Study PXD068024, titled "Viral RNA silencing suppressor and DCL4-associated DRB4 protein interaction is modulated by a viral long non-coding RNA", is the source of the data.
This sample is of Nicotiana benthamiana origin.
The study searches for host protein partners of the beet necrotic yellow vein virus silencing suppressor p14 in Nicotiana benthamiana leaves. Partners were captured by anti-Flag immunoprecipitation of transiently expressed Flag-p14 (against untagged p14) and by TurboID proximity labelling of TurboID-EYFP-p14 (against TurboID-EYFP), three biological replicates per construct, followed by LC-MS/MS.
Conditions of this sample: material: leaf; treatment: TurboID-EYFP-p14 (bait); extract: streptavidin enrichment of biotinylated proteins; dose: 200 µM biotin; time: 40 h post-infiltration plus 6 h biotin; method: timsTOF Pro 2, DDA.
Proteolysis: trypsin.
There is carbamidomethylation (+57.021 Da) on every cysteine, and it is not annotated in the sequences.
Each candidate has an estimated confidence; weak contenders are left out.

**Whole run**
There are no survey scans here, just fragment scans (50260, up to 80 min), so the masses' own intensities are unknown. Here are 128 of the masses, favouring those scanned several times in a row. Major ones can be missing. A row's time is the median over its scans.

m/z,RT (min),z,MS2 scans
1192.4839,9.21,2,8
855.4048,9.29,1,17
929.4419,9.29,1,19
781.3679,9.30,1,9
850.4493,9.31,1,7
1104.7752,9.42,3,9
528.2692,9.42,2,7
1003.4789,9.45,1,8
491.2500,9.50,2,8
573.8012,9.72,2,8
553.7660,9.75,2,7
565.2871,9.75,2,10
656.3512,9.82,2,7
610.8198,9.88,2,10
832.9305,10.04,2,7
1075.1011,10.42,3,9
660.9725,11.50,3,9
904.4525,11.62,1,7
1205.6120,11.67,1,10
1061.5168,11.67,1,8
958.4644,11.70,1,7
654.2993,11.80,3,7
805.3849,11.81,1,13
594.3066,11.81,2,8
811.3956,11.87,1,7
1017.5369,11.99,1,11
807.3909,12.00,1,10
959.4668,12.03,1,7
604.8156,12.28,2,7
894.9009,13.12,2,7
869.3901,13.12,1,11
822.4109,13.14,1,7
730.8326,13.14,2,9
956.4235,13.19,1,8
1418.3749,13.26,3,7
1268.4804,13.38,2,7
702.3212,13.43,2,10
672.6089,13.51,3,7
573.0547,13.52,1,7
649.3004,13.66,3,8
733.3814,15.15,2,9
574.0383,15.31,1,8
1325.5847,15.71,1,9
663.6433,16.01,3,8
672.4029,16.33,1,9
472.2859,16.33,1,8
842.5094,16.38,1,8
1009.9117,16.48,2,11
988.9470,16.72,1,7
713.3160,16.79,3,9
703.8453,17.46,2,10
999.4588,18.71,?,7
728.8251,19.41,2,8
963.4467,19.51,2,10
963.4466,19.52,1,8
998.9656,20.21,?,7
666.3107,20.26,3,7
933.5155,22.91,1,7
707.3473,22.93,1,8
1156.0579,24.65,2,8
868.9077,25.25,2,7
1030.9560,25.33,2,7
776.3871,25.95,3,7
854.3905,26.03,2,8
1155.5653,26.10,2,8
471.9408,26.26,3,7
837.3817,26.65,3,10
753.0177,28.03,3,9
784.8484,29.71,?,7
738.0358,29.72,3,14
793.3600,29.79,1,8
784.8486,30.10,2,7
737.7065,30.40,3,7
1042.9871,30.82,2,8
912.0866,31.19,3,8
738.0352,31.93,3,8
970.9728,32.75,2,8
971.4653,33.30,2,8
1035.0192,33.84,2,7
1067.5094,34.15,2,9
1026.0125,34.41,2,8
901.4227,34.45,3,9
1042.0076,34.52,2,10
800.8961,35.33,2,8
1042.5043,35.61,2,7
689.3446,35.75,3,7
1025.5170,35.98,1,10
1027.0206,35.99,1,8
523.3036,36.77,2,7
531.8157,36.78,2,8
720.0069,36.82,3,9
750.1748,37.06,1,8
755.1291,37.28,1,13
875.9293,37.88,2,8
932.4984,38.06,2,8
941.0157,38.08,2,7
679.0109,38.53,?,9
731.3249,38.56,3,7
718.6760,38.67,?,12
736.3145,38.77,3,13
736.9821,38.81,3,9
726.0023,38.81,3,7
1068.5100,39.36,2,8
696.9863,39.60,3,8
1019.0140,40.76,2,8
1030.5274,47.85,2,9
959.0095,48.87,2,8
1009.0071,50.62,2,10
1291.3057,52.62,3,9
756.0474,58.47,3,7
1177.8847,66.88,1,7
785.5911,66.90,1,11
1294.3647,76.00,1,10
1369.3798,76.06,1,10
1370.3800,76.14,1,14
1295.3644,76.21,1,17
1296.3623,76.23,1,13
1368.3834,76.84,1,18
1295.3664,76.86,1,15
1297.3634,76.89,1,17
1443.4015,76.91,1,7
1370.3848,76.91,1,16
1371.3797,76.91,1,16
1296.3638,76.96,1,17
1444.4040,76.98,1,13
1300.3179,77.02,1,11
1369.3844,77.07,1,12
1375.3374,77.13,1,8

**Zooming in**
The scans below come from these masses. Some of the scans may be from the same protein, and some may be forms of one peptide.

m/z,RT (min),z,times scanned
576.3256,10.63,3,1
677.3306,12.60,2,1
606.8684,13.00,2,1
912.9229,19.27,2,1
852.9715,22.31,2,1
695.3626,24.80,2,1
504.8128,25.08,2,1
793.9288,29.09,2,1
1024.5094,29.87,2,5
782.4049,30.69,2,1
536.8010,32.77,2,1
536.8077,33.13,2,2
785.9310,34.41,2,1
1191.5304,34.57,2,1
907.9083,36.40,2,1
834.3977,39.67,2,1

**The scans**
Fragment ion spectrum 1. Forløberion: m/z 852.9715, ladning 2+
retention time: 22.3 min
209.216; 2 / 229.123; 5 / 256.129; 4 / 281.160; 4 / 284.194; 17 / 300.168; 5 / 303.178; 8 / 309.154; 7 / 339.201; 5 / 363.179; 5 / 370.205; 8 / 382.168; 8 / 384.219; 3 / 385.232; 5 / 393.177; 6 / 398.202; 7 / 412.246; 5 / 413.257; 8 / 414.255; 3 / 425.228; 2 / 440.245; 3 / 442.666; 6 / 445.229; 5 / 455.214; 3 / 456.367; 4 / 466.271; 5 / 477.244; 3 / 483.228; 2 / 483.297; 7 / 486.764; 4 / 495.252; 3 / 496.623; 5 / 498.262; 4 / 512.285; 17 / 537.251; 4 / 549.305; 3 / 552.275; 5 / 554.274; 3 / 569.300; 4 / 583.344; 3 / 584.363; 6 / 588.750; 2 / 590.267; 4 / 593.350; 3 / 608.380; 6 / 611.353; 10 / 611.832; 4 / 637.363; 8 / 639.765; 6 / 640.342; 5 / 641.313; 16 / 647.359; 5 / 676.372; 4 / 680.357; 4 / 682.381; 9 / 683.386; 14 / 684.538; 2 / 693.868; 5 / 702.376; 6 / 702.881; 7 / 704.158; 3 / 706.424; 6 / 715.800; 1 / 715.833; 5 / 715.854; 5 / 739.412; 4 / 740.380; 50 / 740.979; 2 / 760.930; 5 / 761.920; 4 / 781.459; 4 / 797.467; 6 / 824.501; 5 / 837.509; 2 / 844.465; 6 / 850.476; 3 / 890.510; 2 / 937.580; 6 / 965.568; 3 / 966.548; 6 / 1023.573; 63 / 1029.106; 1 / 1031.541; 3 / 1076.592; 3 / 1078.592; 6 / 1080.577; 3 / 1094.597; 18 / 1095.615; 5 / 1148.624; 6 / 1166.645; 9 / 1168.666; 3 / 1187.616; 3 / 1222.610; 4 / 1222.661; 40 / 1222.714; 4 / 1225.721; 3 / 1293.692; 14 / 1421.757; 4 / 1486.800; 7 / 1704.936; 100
Shortlist: {"IAVQAGAAGIIVSNHGAR": "50%", "LAVQAGAAGIIVSNHGAR": "50%"}
Leucine and isoleucine cannot be told apart here.
Assigned peaks (first sequence):
y_10	1023.573
y_7	740.380
y_13	1222.661
y_11	1094.597
b_3	284.194
y_10++	512.285
y_6	641.313
y_14	1293.692
b_7	611.353
b_8	682.381
y_3	303.178
y_15-NH3++	702.881
b_5	483.297
p-NH3++	844.465
a_11	937.580
y_9	966.548
y_12-NH3	1148.624
y_15-H2O++	702.376
b_5-NH3	466.271
y_14++	647.359
y_16++	760.930
y_13++	611.832
y_15	1421.757
y_5-NH3	537.251
b_9	739.412
y_5	554.274
y_11-H2O	1076.592
b_11	965.568
b_7-H2O	593.350
y_4	440.245

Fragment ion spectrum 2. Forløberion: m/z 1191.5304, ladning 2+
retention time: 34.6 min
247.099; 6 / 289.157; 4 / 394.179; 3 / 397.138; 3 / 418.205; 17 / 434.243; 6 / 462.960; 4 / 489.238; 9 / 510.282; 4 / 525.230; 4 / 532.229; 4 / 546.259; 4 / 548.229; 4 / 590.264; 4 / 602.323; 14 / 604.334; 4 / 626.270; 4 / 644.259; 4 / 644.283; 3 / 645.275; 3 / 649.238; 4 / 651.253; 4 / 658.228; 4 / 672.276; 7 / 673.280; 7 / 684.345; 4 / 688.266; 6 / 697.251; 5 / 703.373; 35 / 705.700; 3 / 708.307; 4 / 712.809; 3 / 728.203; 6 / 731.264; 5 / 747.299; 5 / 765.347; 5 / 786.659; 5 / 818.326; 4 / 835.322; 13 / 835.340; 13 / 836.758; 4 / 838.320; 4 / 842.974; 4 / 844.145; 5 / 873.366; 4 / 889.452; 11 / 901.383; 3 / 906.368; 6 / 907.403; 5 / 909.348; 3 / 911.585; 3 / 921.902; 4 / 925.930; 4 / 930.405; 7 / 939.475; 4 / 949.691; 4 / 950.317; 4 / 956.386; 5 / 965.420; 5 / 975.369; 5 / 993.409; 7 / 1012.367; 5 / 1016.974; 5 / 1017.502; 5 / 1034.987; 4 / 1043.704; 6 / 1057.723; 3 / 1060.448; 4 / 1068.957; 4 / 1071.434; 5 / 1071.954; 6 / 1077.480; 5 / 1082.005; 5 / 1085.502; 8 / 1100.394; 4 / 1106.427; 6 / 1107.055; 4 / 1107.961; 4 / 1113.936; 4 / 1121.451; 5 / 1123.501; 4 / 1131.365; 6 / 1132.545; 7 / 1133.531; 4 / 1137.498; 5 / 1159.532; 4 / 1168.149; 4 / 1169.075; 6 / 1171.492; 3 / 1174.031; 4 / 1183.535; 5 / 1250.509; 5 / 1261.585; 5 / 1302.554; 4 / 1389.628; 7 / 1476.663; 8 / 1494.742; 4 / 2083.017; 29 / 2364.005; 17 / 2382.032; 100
Shortlist: {"M(ox)VFDYYASGAEDQWTLAENR": "90%"}
Assigned peaks:
p	2382.032
y_6	703.373
y_3	418.205
y_5	602.323
b_6	835.340
y_7	889.452
y_4	489.238
y_13	1476.663
b_5	672.276
y_12	1389.628
b_8	993.409
y_9	1132.545
b_7	906.368
b_10	1121.451
y_8	1017.502
y_10	1261.585
b_11	1250.509
y_14-H2O++	765.347
y_2	289.157
int. VFDY	525.230
b_3	394.179

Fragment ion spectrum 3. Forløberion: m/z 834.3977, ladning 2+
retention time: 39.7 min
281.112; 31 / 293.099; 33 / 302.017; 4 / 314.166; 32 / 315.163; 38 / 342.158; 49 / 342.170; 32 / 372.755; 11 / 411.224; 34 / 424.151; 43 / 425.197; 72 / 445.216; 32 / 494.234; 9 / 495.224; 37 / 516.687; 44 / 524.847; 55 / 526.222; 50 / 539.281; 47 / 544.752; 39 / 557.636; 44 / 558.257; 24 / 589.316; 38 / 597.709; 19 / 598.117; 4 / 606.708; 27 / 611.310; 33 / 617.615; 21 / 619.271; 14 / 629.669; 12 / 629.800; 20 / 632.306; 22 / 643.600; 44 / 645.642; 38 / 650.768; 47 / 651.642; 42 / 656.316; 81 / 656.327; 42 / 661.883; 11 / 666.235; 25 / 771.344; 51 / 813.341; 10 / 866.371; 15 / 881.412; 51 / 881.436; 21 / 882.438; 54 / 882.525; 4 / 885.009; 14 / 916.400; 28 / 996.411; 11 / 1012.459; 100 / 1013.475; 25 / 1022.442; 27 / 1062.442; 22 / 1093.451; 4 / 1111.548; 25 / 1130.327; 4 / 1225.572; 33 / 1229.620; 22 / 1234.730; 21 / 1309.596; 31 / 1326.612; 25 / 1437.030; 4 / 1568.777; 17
Shortlist: {"(ac)-GEITNVMEYEEIAK": "99%"}
Assigned peaks:
y_8	1012.459
b_4-H2O	425.197
int. MEY	424.151
b_6	656.327
y_5	589.316
y_10	1225.572
b_3	342.170
a_3	314.166
y_11-NH3	1309.596
b_8	916.400
y_9	1111.548
y_11	1326.612
b_9-NH3	1062.442
y_7	881.436
y_13	1568.777

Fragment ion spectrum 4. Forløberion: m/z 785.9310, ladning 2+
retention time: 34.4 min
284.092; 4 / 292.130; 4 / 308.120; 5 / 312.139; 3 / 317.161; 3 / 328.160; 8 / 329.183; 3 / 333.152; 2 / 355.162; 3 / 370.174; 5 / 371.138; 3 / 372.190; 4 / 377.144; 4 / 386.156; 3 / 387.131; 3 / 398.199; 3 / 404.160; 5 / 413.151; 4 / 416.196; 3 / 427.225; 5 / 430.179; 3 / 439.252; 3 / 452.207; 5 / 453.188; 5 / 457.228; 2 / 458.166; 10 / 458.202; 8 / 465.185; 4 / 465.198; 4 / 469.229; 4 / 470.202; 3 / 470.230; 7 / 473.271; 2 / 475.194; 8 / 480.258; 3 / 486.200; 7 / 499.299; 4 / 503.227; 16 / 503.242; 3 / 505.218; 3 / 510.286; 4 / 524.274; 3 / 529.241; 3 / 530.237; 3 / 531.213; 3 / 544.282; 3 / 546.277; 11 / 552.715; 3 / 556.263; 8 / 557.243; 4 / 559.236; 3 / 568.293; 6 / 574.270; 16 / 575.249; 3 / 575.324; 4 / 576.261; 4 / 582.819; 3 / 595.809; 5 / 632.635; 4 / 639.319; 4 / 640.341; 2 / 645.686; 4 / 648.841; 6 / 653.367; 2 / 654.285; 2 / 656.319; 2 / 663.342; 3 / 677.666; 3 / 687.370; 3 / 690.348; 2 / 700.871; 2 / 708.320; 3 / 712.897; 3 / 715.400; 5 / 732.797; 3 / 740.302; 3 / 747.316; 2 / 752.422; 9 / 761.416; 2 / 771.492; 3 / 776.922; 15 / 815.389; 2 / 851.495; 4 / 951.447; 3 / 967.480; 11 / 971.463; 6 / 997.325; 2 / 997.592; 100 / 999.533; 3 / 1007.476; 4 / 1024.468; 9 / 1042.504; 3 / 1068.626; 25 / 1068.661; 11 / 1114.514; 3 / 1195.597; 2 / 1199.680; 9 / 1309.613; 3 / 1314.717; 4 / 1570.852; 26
Shortlist: {"VASNMAPELEVAIVK": "90%"}
Assigned peaks:
y_9	997.592
p	1570.852
y_10	1068.626
b_6	574.270
b_5	503.227
p-H2O++	776.922
b_10-H2O	1024.468
y_11	1199.680
b_6-H2O	556.263
b_5-NH3	486.200
int. PELEV	568.293
y_12-NH3++	648.841
int. ASNM	404.160
b_4	372.190
b_6-NH3	557.243
y_9++	499.299
int. PELE	469.229
b_10	1042.504
y_7	771.492
b_4-NH3	355.162
y_13++	700.871
b_7-NH3	654.285

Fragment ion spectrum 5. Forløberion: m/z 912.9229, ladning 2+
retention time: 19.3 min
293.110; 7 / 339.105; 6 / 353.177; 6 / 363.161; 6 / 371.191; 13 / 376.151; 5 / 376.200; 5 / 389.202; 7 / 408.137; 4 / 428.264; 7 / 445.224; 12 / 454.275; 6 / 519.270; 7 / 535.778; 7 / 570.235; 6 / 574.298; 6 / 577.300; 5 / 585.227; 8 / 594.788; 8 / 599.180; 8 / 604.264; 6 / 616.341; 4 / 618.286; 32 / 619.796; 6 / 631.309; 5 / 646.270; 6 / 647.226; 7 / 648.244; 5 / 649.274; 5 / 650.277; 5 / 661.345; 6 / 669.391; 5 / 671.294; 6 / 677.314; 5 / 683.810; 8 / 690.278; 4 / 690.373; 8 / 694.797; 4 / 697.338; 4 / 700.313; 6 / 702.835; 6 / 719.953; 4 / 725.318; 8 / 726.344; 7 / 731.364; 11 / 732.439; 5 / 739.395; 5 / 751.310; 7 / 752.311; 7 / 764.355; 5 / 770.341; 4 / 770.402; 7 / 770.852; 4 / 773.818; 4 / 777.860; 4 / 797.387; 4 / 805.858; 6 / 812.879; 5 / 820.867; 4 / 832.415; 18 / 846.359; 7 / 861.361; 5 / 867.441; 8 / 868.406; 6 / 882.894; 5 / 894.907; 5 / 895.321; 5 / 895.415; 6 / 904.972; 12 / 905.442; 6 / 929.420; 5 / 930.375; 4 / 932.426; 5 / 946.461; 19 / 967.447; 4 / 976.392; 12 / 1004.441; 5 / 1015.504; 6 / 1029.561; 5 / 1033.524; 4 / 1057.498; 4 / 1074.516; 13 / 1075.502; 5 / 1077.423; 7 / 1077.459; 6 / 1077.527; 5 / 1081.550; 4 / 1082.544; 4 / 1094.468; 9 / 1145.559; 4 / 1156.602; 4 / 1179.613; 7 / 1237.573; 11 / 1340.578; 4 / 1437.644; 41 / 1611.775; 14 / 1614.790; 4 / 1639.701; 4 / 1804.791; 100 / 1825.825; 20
Shortlist: {"TLEDEYQNTLQDEAR": "99%"}
Assigned peaks:
y_5	618.286
y_8	946.461
y_7	832.415
y_9	1074.516
b_8-NH3	976.392
y_6	731.364
y_10	1237.573
b_9	1094.468
y_11++	683.810
b_6	751.310
b_9-NH3	1077.423
b_5-H2O	570.235
y_13++	805.858
b_7-H2O	861.361
y_8-NH3	929.420
y_9-NH3	1057.498
int. DEY	408.137

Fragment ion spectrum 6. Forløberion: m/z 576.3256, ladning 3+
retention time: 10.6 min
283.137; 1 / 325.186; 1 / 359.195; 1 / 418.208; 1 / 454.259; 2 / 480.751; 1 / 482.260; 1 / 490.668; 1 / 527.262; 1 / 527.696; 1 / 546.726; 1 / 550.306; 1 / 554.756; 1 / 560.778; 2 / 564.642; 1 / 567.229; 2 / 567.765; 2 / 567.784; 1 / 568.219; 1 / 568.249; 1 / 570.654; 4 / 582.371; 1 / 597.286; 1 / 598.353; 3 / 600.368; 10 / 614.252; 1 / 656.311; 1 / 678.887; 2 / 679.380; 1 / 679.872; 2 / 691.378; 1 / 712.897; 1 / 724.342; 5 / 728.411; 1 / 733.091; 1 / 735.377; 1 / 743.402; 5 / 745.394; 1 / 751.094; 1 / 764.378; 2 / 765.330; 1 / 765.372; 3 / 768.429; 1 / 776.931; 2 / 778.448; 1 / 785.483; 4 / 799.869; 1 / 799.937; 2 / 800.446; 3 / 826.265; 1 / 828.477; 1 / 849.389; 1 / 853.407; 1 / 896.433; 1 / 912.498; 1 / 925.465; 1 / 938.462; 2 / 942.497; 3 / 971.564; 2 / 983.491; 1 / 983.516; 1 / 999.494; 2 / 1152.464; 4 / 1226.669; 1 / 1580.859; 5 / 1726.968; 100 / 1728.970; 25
Shortlist: {"KIEQVGTADGKPSGLVK": "99%"}
Assigned peaks:
p	1726.968
y_6	600.368
b_16	1580.859
y_15++	743.402
y_8	785.483
p-NH3+++	570.654
b_9	942.497
b_5	598.353
y_14++	678.887
b_10	999.494
y_16++	799.937
y_10	971.564
b_4-NH3	482.260
y_6-H2O	582.371
b_9-NH3	925.465

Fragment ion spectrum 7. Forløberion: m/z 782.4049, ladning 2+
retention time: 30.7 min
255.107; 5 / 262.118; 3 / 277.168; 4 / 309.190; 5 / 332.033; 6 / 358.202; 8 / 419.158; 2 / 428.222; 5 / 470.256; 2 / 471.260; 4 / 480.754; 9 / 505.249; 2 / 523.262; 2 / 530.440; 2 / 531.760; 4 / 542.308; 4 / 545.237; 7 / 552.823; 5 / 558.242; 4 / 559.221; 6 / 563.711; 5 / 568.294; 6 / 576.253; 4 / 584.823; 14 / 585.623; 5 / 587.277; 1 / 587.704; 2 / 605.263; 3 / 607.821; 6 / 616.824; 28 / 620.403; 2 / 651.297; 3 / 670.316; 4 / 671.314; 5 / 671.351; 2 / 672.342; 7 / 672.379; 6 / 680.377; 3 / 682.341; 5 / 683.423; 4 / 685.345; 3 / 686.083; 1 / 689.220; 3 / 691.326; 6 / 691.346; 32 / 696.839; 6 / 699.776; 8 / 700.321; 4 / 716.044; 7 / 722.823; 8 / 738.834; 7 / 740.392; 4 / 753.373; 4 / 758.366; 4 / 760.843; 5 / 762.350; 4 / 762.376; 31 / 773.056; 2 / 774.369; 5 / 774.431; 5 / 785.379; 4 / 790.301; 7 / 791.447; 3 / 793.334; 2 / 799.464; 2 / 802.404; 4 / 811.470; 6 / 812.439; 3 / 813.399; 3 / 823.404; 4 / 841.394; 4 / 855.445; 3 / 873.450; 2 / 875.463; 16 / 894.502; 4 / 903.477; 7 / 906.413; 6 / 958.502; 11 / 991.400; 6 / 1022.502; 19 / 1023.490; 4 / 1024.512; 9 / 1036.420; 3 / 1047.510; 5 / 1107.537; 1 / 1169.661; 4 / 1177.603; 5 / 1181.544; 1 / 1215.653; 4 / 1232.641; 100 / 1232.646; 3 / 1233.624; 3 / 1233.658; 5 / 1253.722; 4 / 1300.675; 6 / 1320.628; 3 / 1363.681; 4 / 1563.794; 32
Shortlist: {"ISMPIM(ox)IAPTAM(ox)QK": "99%"}
Assigned peaks:
y_11	1232.641
p	1563.794
y_6	691.346
y_7	762.376
y_11++	616.824
y_9	1022.502
y_8	875.463
y_11-CH4SO++	584.823
y_9-CH4SO	958.502
int. PTAM(ox)Q	545.237
y_11-H2O++	607.821
y_10++	568.294
y_8-CH4SO	811.470
b_6-H2O	671.314
y_12++	682.341
b_5	542.308
y_12	1363.681
b_8-H2O	855.445
b_8	873.450

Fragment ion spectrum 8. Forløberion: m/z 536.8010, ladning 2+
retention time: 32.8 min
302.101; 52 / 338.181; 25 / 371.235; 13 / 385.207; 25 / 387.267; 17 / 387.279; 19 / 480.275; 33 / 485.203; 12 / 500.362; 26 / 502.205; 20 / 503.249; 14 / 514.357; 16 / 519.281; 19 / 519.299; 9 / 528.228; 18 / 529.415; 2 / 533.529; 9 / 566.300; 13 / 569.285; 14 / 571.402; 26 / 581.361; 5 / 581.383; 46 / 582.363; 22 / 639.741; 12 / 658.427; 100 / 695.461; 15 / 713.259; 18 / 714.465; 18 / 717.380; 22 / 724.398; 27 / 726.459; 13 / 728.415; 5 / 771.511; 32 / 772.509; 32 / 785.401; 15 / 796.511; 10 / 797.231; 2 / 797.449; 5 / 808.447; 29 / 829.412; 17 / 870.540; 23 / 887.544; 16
Shortlist: {"DADISALVLR": "99%"}
Assigned peaks:
y_6	658.427
b_3	302.101
y_7	771.511
y_7 isotope	772.509
y_4	500.362
y_5	571.402
b_5	502.205
y_3	387.267
b_8	785.401

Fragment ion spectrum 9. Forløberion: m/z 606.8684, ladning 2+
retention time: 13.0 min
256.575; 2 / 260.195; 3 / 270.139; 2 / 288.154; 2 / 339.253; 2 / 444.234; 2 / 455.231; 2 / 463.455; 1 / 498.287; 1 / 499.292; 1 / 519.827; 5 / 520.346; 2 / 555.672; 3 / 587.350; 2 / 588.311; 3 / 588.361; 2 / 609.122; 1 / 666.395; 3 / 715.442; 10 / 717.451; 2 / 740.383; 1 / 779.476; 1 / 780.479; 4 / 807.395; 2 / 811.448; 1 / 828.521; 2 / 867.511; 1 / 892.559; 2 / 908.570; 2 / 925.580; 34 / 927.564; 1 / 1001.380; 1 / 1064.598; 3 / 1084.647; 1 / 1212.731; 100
Shortlist: {"SSIPLKGQAALK": "99%"}
Assigned peaks:
p	1212.731
y_9	925.580
y_7	715.442
y_10++	519.827
y_2	260.195
y_8	828.521
b_3	288.154
b_3-H2O	270.139
y_6	587.350
y_9-NH3	908.570
b_5	498.287
b_8	811.448

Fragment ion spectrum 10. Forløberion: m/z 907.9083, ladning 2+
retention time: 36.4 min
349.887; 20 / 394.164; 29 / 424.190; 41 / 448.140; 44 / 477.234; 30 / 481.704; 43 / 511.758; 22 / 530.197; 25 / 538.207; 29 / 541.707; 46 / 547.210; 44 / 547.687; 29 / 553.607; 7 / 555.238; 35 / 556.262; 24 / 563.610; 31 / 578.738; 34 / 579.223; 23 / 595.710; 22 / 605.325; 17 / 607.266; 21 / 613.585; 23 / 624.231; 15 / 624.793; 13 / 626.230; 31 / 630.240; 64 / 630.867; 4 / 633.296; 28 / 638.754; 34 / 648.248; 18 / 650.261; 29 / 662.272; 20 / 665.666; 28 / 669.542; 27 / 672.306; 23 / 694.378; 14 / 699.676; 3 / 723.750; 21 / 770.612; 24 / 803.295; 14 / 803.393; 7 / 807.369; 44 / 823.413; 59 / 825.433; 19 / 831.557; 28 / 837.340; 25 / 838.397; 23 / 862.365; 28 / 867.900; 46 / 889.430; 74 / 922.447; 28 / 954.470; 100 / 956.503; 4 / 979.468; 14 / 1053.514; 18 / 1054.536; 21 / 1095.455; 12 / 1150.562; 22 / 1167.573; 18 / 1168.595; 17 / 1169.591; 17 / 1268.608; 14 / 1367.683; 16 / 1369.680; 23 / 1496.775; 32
Shortlist: {"(ac)-M(ox)EEVTNVMEYEAIAK": "99%"}
Assigned peaks:
y_8	954.470
b_5-H2O	630.240
y_7	823.413
b_4	547.210
b_3	448.140
int. YEAI	477.234
y_10-NH3	1150.562
y_9	1053.514
b_5	648.248
y_10	1167.573
y_12	1367.683
y_11	1268.608
y_6	694.378

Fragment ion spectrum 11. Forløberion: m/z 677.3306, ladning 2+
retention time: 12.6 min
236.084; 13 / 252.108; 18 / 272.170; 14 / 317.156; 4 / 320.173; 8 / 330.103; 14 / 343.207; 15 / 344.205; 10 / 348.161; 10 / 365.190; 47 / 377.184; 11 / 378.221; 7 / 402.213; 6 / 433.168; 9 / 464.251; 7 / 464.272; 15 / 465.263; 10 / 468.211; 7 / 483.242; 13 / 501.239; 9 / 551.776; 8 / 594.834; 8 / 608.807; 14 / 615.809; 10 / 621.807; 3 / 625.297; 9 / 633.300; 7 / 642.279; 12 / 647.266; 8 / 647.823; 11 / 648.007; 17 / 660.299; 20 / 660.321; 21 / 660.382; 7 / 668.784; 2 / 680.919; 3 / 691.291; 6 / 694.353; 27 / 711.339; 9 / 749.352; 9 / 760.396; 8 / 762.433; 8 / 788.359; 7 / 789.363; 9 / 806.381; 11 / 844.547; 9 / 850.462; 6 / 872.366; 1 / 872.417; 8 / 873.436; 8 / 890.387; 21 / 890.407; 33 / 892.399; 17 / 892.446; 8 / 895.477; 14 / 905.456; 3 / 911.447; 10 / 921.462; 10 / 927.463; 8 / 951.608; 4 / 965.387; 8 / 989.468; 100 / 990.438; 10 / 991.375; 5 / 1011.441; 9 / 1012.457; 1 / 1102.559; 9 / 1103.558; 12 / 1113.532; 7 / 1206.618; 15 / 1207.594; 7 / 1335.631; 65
Shortlist: {"NHIVTEW(ox)DAPR": "75%"}
Assigned peaks:
y_8	989.468
b_3	365.190
y_7	890.407
b_6	694.353
y_5	660.321
b_2	252.108
y_3	343.207
y_2	272.170
y_9 isotope	1103.558
b_3-NH3	348.161
y_9	1102.559
y_6	789.363
int. TEW(ox)	433.168
b_8	1011.441
y_9++	551.776

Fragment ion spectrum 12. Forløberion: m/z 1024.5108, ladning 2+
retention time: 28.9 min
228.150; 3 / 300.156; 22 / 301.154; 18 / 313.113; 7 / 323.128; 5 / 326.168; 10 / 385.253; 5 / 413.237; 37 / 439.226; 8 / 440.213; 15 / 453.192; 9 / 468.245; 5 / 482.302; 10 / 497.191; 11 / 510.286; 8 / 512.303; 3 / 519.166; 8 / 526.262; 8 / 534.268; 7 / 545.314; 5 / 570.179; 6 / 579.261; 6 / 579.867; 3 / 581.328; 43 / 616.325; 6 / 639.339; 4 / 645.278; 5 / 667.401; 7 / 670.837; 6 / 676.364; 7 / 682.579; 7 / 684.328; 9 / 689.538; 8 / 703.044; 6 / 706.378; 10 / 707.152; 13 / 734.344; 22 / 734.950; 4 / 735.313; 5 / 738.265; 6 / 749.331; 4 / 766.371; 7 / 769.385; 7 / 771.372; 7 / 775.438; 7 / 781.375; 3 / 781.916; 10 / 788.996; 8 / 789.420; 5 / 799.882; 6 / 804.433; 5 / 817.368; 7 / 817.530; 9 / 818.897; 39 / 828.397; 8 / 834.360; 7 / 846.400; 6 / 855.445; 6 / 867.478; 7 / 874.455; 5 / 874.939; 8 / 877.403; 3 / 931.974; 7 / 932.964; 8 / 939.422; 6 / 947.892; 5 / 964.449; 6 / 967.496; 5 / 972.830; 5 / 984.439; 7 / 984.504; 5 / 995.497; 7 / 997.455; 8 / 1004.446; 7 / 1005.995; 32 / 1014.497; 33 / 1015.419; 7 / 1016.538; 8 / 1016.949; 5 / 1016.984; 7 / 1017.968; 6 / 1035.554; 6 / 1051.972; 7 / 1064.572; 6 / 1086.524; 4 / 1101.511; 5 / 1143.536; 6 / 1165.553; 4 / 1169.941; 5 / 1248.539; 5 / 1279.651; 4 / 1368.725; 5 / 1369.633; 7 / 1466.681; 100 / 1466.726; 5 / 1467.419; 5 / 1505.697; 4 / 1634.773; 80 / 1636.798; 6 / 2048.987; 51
Shortlist: {"VEALPAPPEEPAPDMNEIK isolated at M+1": "99%"}
Assigned peaks:
y_13	1466.681
y_15	1634.773
b_6	581.328
b_4	413.237
y_9	1014.497
b_3	300.156
y_7-H2O	828.397
b_5	510.286
y_9-NH3	997.455
b_8	775.438
y_12	1369.633
y_10	1143.536
y_7	846.400

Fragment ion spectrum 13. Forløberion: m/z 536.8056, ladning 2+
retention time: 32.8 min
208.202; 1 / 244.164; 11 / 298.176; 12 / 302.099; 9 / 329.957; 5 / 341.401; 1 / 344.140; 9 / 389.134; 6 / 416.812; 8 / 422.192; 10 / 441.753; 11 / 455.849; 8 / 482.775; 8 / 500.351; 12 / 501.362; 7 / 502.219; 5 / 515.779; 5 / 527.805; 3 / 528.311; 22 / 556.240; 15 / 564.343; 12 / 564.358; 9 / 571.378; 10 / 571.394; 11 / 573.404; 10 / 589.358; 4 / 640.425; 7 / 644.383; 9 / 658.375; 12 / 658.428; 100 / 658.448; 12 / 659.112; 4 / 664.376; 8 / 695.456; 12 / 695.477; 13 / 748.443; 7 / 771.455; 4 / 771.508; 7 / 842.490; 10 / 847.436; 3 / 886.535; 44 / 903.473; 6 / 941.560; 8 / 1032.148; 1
Same precursor as scan 8 and at about the same time. Recurring here: that scan's b_3, y_4, y_5, y_6 and y_7.
Shortlist: {"DADISALVLR": "99%"}
Assigned peaks:
y_6	658.428
y_8	886.535
y_4	500.351
y_5	571.394
b_3	302.099
y_7	771.508
y_6-H2O	640.425
b_5	502.219
p-H2O++	527.805

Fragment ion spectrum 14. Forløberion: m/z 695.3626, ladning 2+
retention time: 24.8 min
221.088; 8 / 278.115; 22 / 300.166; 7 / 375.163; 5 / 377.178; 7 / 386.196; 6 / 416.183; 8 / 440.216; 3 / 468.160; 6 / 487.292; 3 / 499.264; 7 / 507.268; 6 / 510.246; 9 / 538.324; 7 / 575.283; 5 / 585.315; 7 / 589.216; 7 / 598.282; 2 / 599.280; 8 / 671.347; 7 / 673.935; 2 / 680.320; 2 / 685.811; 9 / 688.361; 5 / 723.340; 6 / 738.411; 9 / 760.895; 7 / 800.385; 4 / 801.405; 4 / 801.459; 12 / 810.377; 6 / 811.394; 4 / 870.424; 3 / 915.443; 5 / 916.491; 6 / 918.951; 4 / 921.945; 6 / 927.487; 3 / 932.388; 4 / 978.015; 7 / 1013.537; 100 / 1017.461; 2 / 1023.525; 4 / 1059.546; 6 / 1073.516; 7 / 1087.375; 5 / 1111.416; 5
Shortlist: {"GYGVPDLNSAVAAR": "99%"}
Assigned peaks:
y_10	1013.537
b_3	278.115
y_8	801.459
b_2	221.088
b_4	377.178
y_12++	585.315
y_7-NH3	671.347
y_3-NH3	300.166
b_11	1073.516
y_10++	507.268
y_9	916.491
y_7	688.361
y_5	487.292
int. PDLNSA	598.282

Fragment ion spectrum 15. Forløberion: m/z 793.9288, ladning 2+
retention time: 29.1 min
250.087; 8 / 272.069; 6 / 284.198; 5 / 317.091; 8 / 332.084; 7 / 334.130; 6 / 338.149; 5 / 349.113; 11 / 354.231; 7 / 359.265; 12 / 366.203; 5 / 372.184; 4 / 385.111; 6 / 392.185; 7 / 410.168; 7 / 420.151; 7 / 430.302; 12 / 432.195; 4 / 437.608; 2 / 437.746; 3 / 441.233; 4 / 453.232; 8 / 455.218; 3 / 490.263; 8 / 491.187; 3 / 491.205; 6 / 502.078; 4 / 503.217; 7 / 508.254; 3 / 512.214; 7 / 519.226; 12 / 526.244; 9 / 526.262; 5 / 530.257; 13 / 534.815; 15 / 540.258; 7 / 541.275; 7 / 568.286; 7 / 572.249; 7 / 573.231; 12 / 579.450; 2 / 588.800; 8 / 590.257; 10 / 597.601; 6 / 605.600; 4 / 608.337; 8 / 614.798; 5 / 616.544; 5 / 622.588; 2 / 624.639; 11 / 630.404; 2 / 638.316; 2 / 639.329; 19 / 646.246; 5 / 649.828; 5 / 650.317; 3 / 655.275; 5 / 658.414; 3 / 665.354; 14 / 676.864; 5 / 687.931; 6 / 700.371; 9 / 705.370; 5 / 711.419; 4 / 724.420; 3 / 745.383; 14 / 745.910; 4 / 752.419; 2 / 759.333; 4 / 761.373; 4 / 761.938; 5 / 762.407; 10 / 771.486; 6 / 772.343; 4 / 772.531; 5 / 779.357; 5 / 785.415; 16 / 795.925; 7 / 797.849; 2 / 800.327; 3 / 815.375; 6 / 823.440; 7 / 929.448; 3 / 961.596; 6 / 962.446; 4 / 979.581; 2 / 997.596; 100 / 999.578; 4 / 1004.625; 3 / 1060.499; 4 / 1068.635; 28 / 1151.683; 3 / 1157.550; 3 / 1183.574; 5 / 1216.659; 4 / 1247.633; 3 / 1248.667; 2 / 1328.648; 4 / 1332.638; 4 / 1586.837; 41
Relative to scan 4, this peptide measures about 16.00 Da heavier. Shared peaks include scan 4's b_4, y_7, y_9 and y_10. Moved by the same mass: scan 4's b_5 to 519.226, b_6 to 590.257.
Shortlist: {"VASNM(ox)APELEVAIVK": "99%"}
Assigned peaks:
y_9	997.596
p	1586.837
y_10	1068.635
p-NH3++	785.415
y_10++	534.815
y_12++	665.354
y_4	430.302
b_6-NH3	573.231
y_3	359.265
b_5	519.226
b_6	590.257
y_13-NH3++	700.371
y_11++	608.337
b_6-H2O	572.249
int. ASNM(ox)	420.151
y_7	771.486
int. VAI	284.198
b_6-CH4SO	526.262
b_4	372.184
y_6	658.414
b_11	1157.550
b_9	929.448
y_9-H2O	979.581

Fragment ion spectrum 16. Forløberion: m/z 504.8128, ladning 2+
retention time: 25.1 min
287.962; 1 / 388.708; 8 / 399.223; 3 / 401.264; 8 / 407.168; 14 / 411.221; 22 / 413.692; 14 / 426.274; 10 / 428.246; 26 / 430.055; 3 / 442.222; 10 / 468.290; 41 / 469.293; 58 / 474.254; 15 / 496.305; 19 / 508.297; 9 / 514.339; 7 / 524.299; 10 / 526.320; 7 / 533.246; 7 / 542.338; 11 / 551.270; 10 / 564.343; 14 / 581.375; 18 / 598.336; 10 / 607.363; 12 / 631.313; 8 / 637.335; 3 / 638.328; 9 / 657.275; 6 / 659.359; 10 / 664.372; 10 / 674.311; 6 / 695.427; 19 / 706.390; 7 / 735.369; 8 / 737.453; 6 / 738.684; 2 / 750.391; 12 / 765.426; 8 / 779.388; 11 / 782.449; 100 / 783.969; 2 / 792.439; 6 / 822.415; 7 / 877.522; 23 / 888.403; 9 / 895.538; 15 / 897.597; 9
Shortlist: {"ILSNIPVPR": "99%"}
Assigned peaks:
y_7	782.449
y_4	468.290
b_4	428.246
y_8-H2O	877.522
b_4-NH3	411.221
p-NH3++	496.305
y_6	695.427
y_5	581.375
y_8	895.538
y_5-NH3	564.343
b_5-NH3	524.299
y_7-NH3	765.426
b_7	737.453

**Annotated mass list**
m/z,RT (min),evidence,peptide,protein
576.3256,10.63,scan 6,KIEQVGTADGKPSGLVK,peptidylprolyl isomerase (A0A1U7YI72)
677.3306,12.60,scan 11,NHIVTEW(ox)DAPR (uncertain),"(S)-2-hydroxy-acid oxidase (A0A1U7YAR6), if the peptide is right"
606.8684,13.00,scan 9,SSIPLKGQAALK,peptidylprolyl isomerase (A0A1U7YI72)
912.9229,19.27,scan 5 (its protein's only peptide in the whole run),TLEDEYQNTLQDEAR,Structural maintenance of chromosomes protein (A0A1U7YCM6) (rests on one peptide)
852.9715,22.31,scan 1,IAVQAGAAGIIVSNHGAR (I or L uncertain),(S)-2-hydroxy-acid oxidase (A0A1U7YAR6)
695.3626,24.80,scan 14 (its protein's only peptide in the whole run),GYGVPDLNSAVAAR,Kynurenine--oxoglutarate transaminase (A0A1U7WW63) (rests on one peptide)
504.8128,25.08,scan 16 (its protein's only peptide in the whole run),ILSNIPVPR,ribose-phosphate diphosphokinase (A0A1U7VZP4) (rests on one peptide)
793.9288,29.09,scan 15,VASNM(ox)APELEVAIVK,Clathrin assembly protein At2g25430 (A0A1U7UY85)
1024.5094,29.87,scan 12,VEALPAPPEEPAPDMNEIK isolated at M+1,Clathrin assembly protein At2g25430 (A0A1U7UY85)
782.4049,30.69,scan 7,ISMPIM(ox)IAPTAM(ox)QK,(S)-2-hydroxy-acid oxidase (A0A1U7YAR6)
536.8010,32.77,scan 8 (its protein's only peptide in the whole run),DADISALVLR,NF-X1-type zinc finger protein NFXL1 (A0A1U7VYN9) (rests on one peptide)
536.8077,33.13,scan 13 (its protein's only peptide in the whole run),DADISALVLR,NF-X1-type zinc finger protein NFXL1 (A0A1U7VYN9) (rests on one peptide)
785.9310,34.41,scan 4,VASNMAPELEVAIVK,Clathrin assembly protein At2g25430 (A0A1U7UY85)
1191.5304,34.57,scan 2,M(ox)VFDYYASGAEDQWTLAENR,(S)-2-hydroxy-acid oxidase (A0A1U7YAR6)
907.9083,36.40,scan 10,(ac)-M(ox)EEVTNVMEYEAIAK,(S)-2-hydroxy-acid oxidase (A0A1U7YAR6)
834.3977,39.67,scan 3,(ac)-GEITNVMEYEEIAK,a variant or close relative of (S)-2-hydroxy-acid oxidase (A0A1U7YAR6)

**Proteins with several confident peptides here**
- Scans 1, 2, 3, 7 and 10: 5 peptides of (S)-2-hydroxy-acid oxidase (LOC104245167, A0A1U7YAR6, Nicotiana sylvestris) or of its close relatives. Scan 11 may belong here too.
- Scans 4, 12 and 15: 2 peptides of Clathrin assembly protein At2g25430 (LOC104211728, A0A1U7UY85, Nicotiana sylvestris). These scans cover residues 24-38 and 365-383 of its 638 residues.
- Scans 6 and 9: 2 peptides of peptidylprolyl isomerase (LOC104244745, A0A1U7YI72, Nicotiana sylvestris). These scans cover residues 152-168 and 337-348 of its 660 residues.